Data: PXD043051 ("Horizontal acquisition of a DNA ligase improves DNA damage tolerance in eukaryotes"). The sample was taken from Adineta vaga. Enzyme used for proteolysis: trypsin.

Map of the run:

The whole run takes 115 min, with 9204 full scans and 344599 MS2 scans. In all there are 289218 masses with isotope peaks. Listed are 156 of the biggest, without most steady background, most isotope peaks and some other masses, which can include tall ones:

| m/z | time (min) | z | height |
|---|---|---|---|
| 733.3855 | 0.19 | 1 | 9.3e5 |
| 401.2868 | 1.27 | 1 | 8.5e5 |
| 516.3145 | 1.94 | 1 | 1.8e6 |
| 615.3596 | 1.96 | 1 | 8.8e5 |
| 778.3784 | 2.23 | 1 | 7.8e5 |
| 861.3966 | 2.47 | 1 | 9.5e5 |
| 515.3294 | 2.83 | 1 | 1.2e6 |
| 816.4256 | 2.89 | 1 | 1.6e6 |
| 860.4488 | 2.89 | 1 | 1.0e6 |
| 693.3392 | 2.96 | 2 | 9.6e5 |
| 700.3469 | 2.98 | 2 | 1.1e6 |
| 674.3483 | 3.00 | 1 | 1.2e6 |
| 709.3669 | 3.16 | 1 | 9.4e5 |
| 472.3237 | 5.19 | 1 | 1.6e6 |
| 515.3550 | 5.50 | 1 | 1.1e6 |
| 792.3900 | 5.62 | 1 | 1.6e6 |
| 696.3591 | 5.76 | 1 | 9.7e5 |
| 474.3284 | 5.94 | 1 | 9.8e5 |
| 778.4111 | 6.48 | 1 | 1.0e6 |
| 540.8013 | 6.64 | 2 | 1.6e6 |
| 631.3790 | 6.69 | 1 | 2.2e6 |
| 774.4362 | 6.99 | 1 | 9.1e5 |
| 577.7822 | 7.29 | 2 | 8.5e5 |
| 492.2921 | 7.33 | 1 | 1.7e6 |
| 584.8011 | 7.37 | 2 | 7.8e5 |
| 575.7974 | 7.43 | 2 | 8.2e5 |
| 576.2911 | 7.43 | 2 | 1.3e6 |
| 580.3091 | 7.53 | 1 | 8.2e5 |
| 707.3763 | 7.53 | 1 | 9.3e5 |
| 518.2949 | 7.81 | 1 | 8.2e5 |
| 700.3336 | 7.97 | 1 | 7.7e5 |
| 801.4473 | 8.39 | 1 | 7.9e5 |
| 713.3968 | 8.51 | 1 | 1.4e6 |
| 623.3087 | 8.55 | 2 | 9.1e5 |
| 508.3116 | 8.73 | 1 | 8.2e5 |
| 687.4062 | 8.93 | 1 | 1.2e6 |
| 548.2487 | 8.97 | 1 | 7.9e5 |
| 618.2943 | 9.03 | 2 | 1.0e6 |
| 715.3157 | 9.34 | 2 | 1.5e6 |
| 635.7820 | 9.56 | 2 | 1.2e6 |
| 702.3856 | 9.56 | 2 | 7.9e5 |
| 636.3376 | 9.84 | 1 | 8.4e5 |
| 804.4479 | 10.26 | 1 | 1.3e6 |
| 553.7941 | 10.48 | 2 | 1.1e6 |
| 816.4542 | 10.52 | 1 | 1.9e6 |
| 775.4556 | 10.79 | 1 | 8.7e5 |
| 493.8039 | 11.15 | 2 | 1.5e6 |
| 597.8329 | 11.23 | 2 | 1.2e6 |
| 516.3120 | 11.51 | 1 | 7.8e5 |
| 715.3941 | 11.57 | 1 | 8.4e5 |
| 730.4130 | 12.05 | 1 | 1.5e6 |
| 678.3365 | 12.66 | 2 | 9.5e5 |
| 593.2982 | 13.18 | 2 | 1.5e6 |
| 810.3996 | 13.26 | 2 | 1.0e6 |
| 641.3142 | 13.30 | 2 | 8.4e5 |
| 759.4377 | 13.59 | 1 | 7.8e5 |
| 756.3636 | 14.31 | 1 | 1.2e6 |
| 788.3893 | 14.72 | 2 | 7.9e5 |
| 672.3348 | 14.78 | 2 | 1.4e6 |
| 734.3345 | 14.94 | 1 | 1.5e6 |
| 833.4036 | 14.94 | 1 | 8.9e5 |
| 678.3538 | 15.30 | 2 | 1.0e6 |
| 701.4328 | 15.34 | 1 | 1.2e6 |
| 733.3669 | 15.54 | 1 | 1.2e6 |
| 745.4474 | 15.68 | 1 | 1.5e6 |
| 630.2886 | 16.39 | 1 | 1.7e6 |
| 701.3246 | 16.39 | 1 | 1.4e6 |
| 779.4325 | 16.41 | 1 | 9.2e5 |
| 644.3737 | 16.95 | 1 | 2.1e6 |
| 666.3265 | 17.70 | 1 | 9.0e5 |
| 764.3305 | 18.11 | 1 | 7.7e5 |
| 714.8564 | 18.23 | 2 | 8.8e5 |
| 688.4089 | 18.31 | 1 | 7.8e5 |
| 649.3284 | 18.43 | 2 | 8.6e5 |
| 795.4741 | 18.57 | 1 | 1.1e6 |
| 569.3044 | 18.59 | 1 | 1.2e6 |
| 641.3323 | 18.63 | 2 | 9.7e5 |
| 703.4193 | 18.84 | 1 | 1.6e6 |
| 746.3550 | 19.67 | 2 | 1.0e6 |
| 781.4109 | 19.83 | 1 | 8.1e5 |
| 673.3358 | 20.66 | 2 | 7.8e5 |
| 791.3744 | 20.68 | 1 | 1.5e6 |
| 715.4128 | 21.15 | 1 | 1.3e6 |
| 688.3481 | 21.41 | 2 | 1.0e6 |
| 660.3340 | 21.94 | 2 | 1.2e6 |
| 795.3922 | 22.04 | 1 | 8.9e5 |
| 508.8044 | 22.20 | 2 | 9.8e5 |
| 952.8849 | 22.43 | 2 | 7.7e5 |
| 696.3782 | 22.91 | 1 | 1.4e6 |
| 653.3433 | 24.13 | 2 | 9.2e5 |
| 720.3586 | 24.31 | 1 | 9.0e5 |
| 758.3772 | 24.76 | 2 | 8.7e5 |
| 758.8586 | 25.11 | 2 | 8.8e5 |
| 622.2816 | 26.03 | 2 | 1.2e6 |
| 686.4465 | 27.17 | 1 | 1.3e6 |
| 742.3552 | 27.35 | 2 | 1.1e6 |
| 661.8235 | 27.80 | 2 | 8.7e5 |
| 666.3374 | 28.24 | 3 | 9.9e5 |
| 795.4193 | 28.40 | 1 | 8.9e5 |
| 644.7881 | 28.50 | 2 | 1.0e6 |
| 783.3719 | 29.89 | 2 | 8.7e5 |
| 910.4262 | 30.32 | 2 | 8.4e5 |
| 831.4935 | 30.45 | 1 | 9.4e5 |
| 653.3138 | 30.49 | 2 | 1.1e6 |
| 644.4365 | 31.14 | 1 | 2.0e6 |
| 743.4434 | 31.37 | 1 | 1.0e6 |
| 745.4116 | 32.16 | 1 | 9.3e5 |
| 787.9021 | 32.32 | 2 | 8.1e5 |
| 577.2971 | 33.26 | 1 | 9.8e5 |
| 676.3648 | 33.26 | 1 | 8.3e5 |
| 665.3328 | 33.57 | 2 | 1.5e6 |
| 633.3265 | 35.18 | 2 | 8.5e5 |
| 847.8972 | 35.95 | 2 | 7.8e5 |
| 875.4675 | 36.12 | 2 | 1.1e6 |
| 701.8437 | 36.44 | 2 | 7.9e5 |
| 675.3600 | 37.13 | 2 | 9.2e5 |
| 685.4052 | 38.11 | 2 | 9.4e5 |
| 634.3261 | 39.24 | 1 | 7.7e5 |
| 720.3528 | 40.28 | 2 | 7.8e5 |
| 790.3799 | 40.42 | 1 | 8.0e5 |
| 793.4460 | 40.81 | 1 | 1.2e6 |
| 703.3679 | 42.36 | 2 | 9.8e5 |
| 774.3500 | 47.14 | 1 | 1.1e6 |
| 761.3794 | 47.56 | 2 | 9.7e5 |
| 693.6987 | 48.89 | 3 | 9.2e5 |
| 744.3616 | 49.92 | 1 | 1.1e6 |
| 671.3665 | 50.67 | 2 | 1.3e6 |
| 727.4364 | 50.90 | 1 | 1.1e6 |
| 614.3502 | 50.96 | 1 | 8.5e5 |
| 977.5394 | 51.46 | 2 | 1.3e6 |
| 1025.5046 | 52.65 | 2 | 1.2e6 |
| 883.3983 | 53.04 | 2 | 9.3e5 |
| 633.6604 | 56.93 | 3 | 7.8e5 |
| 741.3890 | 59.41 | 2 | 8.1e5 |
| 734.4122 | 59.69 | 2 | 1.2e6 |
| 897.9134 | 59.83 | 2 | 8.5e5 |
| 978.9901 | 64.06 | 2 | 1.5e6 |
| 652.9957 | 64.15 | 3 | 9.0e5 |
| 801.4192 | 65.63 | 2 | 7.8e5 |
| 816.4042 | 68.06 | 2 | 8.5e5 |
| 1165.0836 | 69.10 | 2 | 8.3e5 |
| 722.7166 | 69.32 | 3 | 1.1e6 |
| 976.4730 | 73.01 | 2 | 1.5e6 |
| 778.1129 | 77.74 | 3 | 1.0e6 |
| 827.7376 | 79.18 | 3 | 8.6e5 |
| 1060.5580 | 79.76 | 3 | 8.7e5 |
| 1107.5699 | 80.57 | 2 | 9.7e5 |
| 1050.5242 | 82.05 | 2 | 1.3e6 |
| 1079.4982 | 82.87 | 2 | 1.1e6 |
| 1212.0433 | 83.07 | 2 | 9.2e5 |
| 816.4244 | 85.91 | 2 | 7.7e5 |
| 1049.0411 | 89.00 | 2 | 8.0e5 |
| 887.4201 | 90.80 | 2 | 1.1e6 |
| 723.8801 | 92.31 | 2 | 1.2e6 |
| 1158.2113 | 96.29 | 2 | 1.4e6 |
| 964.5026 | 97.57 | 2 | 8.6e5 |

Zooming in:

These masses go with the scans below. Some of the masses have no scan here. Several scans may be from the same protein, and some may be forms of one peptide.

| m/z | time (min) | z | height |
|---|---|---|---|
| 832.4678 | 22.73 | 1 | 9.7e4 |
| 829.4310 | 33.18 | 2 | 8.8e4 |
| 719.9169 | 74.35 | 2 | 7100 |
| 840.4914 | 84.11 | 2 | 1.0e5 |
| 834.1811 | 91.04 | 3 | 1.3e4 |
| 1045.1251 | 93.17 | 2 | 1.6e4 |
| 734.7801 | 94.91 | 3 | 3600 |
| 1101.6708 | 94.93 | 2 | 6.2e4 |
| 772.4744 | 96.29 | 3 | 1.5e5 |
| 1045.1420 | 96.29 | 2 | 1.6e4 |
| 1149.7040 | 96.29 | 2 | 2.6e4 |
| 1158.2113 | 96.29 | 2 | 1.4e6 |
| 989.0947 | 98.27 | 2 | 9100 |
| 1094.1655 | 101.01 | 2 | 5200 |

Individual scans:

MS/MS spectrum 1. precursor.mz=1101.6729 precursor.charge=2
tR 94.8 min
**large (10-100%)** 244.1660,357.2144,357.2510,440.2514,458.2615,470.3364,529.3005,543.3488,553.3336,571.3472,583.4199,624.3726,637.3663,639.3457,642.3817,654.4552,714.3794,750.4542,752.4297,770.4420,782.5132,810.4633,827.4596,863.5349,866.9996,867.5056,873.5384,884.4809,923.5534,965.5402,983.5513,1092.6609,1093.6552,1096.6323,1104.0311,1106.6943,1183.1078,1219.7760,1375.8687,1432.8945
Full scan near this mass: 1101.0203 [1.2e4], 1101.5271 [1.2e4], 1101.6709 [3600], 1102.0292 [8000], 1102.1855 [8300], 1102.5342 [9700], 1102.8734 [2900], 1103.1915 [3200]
Candidate sequences:
1. LSGVTIAQGGVLPNIQAILLPK (prob. 99%)
What each peak is: 244.17 y2, 357.21 b4, 357.25 y3, 440.25 b5-H2O, 458.26 b5, 470.34 y4, 543.35 a6, 553.33 b6-H2O, 571.35 b6, 583.42 y5, 624.37 b7-H2O, 637.37 int. PNIQAI, 642.38 b7, 654.46 y6, 752.43 b8-H2O, 770.44 b8, 782.51 y7, 827.46 b9, 884.48 b10, 923.55 y18 2+, 965.54 b11-H2O, 983.55 b11, 1092.66 p-H2O 2+, 1096.63 b12, 1106.69 y10, 1219.78 y11, 1375.87 y13, 1432.89 y14

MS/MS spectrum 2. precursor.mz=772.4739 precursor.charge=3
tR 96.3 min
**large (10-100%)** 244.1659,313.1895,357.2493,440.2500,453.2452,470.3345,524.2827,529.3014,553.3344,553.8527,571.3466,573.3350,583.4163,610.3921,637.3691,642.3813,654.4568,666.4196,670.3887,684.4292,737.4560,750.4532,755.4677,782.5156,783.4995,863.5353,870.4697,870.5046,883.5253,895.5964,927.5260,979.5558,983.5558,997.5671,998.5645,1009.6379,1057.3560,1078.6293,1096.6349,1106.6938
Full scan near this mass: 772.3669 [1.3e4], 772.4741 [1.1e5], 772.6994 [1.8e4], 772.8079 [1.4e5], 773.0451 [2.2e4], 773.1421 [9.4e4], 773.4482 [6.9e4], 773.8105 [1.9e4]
Compared with scan 1, this peptide measures about 113.07 Da heavier. Shared peaks include scan 1's y2, y3, y4, y5, y6, y7 and y10. Moved by the same mass: that scan's b6 to 684.43 (b7 here), b7 to 755.47 (b8 here), b8 to 883.53 (b9 here), b10 to 997.57 (b11 here), b11 to 1096.63 (b12 here).
Candidate sequences:
1. LLSGVTIAQGGVLPNIQAILLPK (prob. 99%)
What each peak is: 244.17 y2, 313.19 int. IAQ, 357.25 y3, 453.25 int. PNIQ, 470.33 y4, 524.28 int. PNIQA, 553.33 b6-H2O, 553.85 y10 2+, 571.35 b6, 583.42 y5, 610.39 y11 2+, 637.37 int. PNIQAI, 654.46 y6, 666.42 b7-H2O, 684.43 b7, 737.46 b8-H2O, 755.47 b8, 782.52 y7, 883.53 b9, 895.60 y8, 979.56 b11-H2O, 997.57 b11, 998.56 b11 iso1, 1009.64 y9, 1078.63 b12-H2O, 1096.63 b12, 1106.69 y10

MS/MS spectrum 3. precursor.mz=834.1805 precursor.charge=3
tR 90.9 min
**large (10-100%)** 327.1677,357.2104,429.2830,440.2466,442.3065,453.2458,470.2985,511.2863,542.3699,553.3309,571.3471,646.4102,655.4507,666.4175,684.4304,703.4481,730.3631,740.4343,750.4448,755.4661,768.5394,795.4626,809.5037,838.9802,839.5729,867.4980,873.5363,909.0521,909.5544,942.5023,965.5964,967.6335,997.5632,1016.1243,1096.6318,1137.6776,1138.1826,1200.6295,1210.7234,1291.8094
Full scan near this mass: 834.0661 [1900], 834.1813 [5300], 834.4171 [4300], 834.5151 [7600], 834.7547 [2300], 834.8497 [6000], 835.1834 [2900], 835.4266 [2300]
Against scan 2, this peptide measures about 185.12 Da heavier. Recurring here: scan 2's b6, b7, b8, b11 and b12. Shifted by that mass: that scan's y2 to 429.28 (y3 here), y3 to 542.37 (y4 here), y4 to 655.45 (y5 here), y5 to 768.54 (y6 here), y6 to 839.57 (y7 here).
Candidate sequences:
1. LLSGVTIAQGGVLPNIQAILLPK(+57.02)K (prob. 65%)
2. LLSGVTIAQGGVLPNIQAILLPKK(+57.02) (prob. 5%)
3. something else (prob. 30%)
These differ only in where the modification sits.
What each peak is under the best match: 429.28 y3, 442.31 a5, 453.25 int. PNIQ, 470.30 b5, 542.37 y4, 553.33 b6-H2O, 571.35 b6, 646.41 y11 2+, 655.45 y5, 666.42 b7-H2O, 684.43 b7, 755.47 b8, 768.54 y6, 809.50 y15 2+, 839.57 y7, 873.54 y16 2+, 909.05 y17 2+, 965.60 y18 2+, 967.63 y8, 997.56 b11, 1016.12 y19 2+, 1096.63 b12, 1137.68 y22 2+, 1138.18 y22 2+ iso1, 1291.81 y11

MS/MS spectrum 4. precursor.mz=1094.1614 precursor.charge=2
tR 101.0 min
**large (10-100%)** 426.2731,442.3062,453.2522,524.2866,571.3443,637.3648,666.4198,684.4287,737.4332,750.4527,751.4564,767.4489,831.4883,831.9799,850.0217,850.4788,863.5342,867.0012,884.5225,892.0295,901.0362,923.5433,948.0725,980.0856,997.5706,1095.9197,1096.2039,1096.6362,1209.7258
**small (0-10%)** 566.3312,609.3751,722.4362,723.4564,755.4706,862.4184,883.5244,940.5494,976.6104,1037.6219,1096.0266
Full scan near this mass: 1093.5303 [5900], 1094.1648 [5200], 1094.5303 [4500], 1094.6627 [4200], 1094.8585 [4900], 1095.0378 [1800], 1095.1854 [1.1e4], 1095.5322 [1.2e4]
Relative to scan 2, this peptide measures about 128.09 Da lighter. Shared peaks include scan 2's b6, b7, b8, b9, b11 and b12.
Candidate sequences:
1. LLSGVTIAQGGVLPNIQAILLP (prob. 90%)
What each peak is: 426.27 int. IQAI, 524.29 int. PNIQA, 571.34 b6, 637.36 int. PNIQAI, 666.42 b7-H2O, 684.43 b7, 755.47 b8, 883.52 b9, 940.55 b10, 997.57 b11, 1096.64 b12, 1209.73 b13

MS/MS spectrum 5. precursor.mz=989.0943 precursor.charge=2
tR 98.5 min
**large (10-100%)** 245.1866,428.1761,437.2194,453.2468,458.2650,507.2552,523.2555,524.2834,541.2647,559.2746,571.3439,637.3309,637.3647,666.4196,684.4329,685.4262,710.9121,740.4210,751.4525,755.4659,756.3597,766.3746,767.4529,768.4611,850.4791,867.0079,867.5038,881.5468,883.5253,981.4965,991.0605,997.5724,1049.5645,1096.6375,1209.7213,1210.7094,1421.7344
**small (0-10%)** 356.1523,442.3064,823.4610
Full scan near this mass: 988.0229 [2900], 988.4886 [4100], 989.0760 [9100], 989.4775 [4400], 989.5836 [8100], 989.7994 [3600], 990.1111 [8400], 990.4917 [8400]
Relative to scan 4, this peptide measures about 210.13 Da lighter. The peaks in common include that scan's b6, b7, b8, b9, b11, b12 and b13.
Candidate sequences:
1. LLSGVTIAQGGVLPNIQAIL (prob. 90%)
What each peak is: 245.19 y2, 453.25 int. PNIQ, 524.28 int. PNIQA, 571.34 b6, 637.36 int. PNIQAI, 666.42 b7-H2O, 684.43 b7, 755.47 b8, 768.46 y7, 881.55 y8, 883.53 b9, 997.57 b11, 1096.64 b12, 1209.72 b13

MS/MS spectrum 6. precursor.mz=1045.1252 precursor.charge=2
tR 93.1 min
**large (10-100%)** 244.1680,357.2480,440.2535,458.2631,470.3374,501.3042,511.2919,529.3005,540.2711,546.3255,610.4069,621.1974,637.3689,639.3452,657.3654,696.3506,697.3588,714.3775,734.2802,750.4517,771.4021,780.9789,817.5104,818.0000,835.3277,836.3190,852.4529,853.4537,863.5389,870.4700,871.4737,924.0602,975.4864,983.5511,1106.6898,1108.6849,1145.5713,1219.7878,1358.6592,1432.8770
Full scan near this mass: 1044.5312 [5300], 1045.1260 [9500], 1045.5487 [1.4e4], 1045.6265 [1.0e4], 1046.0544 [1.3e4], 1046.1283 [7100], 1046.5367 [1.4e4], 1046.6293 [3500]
Compared with scan 1, the neutral mass is about 113.10 Da lighter. The peaks in common include that scan's y2, y3, y4, y10, y11 and y14. Shifted by that mass: scan 1's b6 to 458.26 (b5 here), b9 to 714.38 (b8 here), b10 to 771.40 (b9 here), b11 to 870.47 (b10 here), b12 to 983.55 (b11 here).
Candidate sequences:
1. SGVTIAQGGVLPNIQAILLPK (prob. 99%)
What each peak is: 244.17 y2, 357.25 y3, 440.25 b5-H2O, 458.26 b5, 470.34 y4, 501.30 a6, 511.29 b6-H2O, 529.30 b6, 637.37 int. PNIQAI, 639.35 b7-H2O, 657.37 b7, 697.36 b8-NH3, 714.38 b8, 771.40 b9, 780.98 y15 2+, 852.45 b10-H2O, 853.45 b10-NH3, 870.47 b10, 983.55 b11, 1106.69 y10, 1219.79 y11, 1432.88 y14

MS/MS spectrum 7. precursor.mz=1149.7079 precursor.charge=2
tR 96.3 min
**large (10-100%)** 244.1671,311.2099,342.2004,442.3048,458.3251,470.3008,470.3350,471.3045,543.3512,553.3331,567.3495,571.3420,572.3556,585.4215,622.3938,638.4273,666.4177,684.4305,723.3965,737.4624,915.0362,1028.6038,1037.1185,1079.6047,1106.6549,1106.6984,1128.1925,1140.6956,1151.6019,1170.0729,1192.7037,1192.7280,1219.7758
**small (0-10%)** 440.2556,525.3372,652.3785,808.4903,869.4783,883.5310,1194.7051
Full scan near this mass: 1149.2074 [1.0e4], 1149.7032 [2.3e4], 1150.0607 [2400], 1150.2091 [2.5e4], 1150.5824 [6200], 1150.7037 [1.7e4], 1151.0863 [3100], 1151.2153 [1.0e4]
Candidate sequences:
1. LLSGVTIAQ(-17.03)GGVLPNIQAILLPK (prob. 30%)
2. something else (prob. 70%)
What each peak is: 244.17 y2, 442.30 a5, 470.30 b5, 470.34 y4, 543.35 a6, 553.33 b6-H2O, 571.34 b6, 666.42 b7-H2O, 684.43 b7, 737.46 b8-H2O, 915.04 y18 2+, 1079.60 b12, 1106.70 y10, 1140.70 p-H2O 2+, 1192.70 b13, 1219.78 y11

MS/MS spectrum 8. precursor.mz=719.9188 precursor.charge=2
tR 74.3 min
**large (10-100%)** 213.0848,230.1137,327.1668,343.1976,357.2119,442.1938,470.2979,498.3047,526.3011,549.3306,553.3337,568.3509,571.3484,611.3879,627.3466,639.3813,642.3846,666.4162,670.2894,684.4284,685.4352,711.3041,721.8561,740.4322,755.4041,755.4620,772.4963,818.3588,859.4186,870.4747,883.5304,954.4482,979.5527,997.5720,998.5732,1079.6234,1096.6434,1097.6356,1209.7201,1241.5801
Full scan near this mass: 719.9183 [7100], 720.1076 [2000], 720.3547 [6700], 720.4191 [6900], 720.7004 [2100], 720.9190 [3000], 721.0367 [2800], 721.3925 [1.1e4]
Against scan 5, the neutral mass is about 538.35 Da lighter. The peaks in common include scan 5's b6, b7, b8, b9, b11, b12 and b13. Moved by the same mass: scan 5's y7 to 230.11 (y2 here), y8 to 343.20 (y3 here).
Candidate sequences:
1. LLSGVTIAQGGVLPN (prob. 99%)
What each peak is: 213.08 y2-NH3, 230.11 y2, 343.20 y3, 357.21 int. LSGV, 470.30 b5, 553.33 b6-H2O, 571.35 b6, 666.42 b7-H2O, 684.43 b7, 755.40 y8, 755.46 b8, 883.53 b9, 979.55 b11-H2O, 997.57 b11, 1079.62 b12-NH3, 1096.64 b12, 1209.72 b13

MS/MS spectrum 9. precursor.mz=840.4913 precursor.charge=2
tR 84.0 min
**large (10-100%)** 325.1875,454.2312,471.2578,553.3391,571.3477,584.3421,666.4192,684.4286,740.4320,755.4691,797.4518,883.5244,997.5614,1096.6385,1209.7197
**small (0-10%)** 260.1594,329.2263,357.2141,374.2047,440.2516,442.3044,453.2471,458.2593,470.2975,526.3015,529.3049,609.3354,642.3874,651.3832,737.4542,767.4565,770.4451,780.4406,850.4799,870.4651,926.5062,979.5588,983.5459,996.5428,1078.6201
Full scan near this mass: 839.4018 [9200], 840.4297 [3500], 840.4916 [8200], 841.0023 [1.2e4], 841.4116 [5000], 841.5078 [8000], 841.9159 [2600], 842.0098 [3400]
Against scan 8, the neutral mass is about 241.14 Da heavier. Recurring here: scan 8's b5, b6, b7, b8, b9, b11, b12 and b13. Moved by the same mass: scan 8's y2 to 471.26 (y4 here), y3 to 584.34 (y5 here), y8 to 996.54 (y10 here).
Candidate sequences:
1. LLSGVTIAQGGVLPNIQ (prob. 99%)
What each peak is: 260.16 y2, 325.19 int. LPN, 357.21 int. LSGV, 374.20 y3, 442.30 a5, 453.25 y4-H2O, 454.23 y4-NH3, 470.30 b5, 471.26 y4, 553.34 b6-H2O, 571.35 b6, 584.34 y5, 666.42 b7-H2O, 684.43 b7, 737.45 b8-H2O, 740.43 y7, 755.47 b8, 797.45 y8, 883.52 b9, 979.56 b11-H2O, 996.54 y10, 997.56 b11, 1078.62 b12-H2O, 1096.64 b12, 1209.72 b13

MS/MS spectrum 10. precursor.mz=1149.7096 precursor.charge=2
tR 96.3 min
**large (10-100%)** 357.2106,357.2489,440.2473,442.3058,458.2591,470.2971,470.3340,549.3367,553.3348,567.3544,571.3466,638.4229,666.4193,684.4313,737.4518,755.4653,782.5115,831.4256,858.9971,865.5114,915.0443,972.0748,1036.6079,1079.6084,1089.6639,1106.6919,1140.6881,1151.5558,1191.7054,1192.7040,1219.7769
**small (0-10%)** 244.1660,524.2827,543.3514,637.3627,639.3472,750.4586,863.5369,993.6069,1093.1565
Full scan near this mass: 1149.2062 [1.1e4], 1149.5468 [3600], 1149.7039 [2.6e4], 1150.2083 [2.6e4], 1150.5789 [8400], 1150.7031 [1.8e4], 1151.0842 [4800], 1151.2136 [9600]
Candidate sequences:
1. LLSGVTIAQ(-17.03)GGVLPNIQAILLPK (prob. 35%)
2. something else (prob. 65%)
What each peak is: 244.17 y2, 357.21 int. LSGV, 357.25 y3, 442.31 a5, 470.30 b5, 470.33 y4, 524.28 int. PNIQA, 543.35 a6, 553.33 b6-H2O, 571.35 b6, 637.36 int. PNIQAI, 666.42 b7-H2O, 684.43 b7, 737.45 b8-H2O, 755.47 b8, 782.51 y7, 915.04 y18 2+, 1036.61 y21 2+, 1079.61 b12, 1089.66 y10-NH3, 1093.16 y22 2+, 1106.69 y10, 1140.69 p-H2O 2+, 1192.70 b13, 1219.78 y11

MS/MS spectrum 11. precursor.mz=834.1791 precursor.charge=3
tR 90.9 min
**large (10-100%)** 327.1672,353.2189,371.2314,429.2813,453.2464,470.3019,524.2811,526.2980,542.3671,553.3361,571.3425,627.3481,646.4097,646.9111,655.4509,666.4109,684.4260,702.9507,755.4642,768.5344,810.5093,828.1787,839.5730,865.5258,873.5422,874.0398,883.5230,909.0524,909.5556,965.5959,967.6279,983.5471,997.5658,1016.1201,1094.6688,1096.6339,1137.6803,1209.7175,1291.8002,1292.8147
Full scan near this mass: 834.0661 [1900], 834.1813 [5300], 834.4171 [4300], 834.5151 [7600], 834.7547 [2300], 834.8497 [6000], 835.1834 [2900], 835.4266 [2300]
Relative to scan 2, this peptide measures about 185.12 Da heavier. The peaks in common include that scan's b6, b7, b8, b9, b11 and b12. Moved by the same mass: scan 2's y2 to 429.28 (y3 here), y3 to 542.37 (y4 here), y4 to 655.45 (y5 here), y5 to 768.53 (y6 here), y6 to 839.57 (y7 here).
Candidate sequences:
1. LLSGVTIAQGGVLPNIQAILLPK(+57.02)K (prob. 65%)
2. LLSGVTIAQGGVLPNIQAILLPKK(+57.02) (prob. 5%)
3. something else (prob. 30%)
These differ only in where the modification sits.
What each peak is under the best match: 353.22 b4-H2O, 371.23 b4, 429.28 y3, 453.25 int. PNIQ, 470.30 b5, 524.28 int. PNIQA, 542.37 y4, 553.34 b6-H2O, 571.34 b6, 646.41 y11 2+, 646.91 y11 2+ iso1, 655.45 y5, 666.41 b7-H2O, 684.43 b7, 702.95 y12 2+, 755.46 b8, 768.53 y6, 828.18 p-H2O 3+, 839.57 y7, 873.54 y16 2+, 874.04 y16 2+ iso1, 883.52 b9, 909.05 y17 2+, 909.56 y17 2+ iso1, 965.60 y18 2+, 967.63 y8, 997.57 b11, 1016.12 y19 2+, 1096.63 b12, 1137.68 y22 2+, 1209.72 b13, 1291.80 y11

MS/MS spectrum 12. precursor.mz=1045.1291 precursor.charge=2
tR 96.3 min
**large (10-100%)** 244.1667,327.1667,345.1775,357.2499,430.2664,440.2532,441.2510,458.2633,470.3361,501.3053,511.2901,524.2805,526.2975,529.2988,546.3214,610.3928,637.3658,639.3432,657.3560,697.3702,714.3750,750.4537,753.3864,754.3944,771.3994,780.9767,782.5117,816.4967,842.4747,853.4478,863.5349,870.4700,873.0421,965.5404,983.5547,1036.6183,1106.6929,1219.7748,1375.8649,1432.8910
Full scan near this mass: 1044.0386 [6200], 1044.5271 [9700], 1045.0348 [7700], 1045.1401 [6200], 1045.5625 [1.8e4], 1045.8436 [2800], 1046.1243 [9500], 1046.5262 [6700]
Same precursor as scan 6, but 3 min later. Recurring here: that scan's b11, y2, y3, y4, y10, y11, y14 and y15 2+.
Candidate sequences:
1. SGVTIAQGGVLPNIQAILLPK (prob. 99%)
What each peak is: 244.17 y2, 327.17 b4-H2O, 345.18 b4, 357.25 y3, 430.27 a5, 440.25 b5-H2O, 458.26 b5, 470.34 y4, 501.31 a6, 511.29 b6-H2O, 524.28 int. PNIQA, 529.30 b6, 610.39 y11 2+, 637.37 int. PNIQAI, 639.34 b7-H2O, 657.36 b7, 714.38 b8, 753.39 b9-H2O, 771.40 b9, 780.98 y15 2+, 782.51 y7, 816.50 y16 2+, 842.47 a10, 853.45 b10-NH3, 870.47 b10, 873.04 y17 2+, 965.54 b11-H2O, 983.55 b11, 1036.62 p-NH3 2+, 1106.69 y10, 1219.77 y11, 1375.86 y13, 1432.89 y14

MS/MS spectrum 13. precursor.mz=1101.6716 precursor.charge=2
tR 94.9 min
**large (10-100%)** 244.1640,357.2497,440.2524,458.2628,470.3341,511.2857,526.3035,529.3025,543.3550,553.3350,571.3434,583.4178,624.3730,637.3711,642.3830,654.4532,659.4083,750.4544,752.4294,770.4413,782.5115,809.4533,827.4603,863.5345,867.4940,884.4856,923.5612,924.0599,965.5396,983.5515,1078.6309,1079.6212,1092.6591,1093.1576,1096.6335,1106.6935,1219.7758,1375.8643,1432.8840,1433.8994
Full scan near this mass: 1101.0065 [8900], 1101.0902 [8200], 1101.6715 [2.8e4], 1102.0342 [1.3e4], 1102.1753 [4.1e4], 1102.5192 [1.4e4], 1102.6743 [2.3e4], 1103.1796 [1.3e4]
The same precursor as scan 1 and at about the same time. Recurring here: scan 1's y5, y6, y7, y10, y11, y13, y14 and y18 2+.
Candidate sequences:
1. LSGVTIAQGGVLPNIQAILLPK (prob. 99%)
What each peak is: 244.16 y2, 357.25 y3, 440.25 b5-H2O, 458.26 b5, 470.33 y4, 553.34 b6-H2O, 571.34 b6, 583.42 y5, 624.37 b7-H2O, 637.37 int. PNIQAI, 642.38 b7, 654.45 y6, 752.43 b8-H2O, 770.44 b8, 782.51 y7, 809.45 b9-H2O, 827.46 b9, 884.49 b10, 923.56 y18 2+, 924.06 y18 2+ iso1, 965.54 b11-H2O, 983.55 b11, 1078.63 b12-H2O, 1079.62 b12-NH3, 1092.66 p-H2O 2+, 1093.16 p-NH3 2+, 1096.63 b12, 1106.69 y10, 1219.78 y11, 1375.86 y13, 1432.88 y14, 1433.90 y14 iso1

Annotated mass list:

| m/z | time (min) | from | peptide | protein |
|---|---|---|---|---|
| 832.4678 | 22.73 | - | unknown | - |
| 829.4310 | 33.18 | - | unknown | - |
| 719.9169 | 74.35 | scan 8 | LLSGVTIAQGGVLPN | H2Abd1 |
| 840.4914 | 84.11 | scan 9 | LLSGVTIAQGGVLPNIQ | H2Abd1 |
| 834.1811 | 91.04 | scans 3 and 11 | LLSGVTIAQGGVLPNIQAILLPK(+57.02)K (uncertain) | H2Abd1, if the peptide is right |
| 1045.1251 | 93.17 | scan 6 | SGVTIAQGGVLPNIQAILLPK | H2Abd1 |
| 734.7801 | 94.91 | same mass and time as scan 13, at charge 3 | LSGVTIAQGGVLPNIQAILLPK | H2Abd1 |
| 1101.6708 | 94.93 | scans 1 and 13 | LSGVTIAQGGVLPNIQAILLPK | H2Abd1 |
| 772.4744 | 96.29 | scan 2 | LLSGVTIAQGGVLPNIQAILLPK | H2Abd1 |
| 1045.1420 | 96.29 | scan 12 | SGVTIAQGGVLPNIQAILLPK | H2Abd1 |
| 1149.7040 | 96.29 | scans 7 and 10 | LLSGVTIAQ(-17.03)GGVLPNIQAILLPK (only a guess) | H2Abd1, if the peptide is right |
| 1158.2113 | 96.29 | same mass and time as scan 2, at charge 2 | LLSGVTIAQGGVLPNIQAILLPK | H2Abd1 |
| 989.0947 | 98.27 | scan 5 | LLSGVTIAQGGVLPNIQAIL | H2Abd1 |
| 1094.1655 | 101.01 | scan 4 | LLSGVTIAQGGVLPNIQAILLP | H2Abd1 |

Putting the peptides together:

- Scans 1, 2, 4, 5, 6, 8, 9, 12 and 13: 7 peptides of Histone H2A (H2Abd1, B5LNF8, Adineta vaga). These scans cover residues 99-121 of its 159 residues. Scans 3, 7, 10 and 11 may belong here too.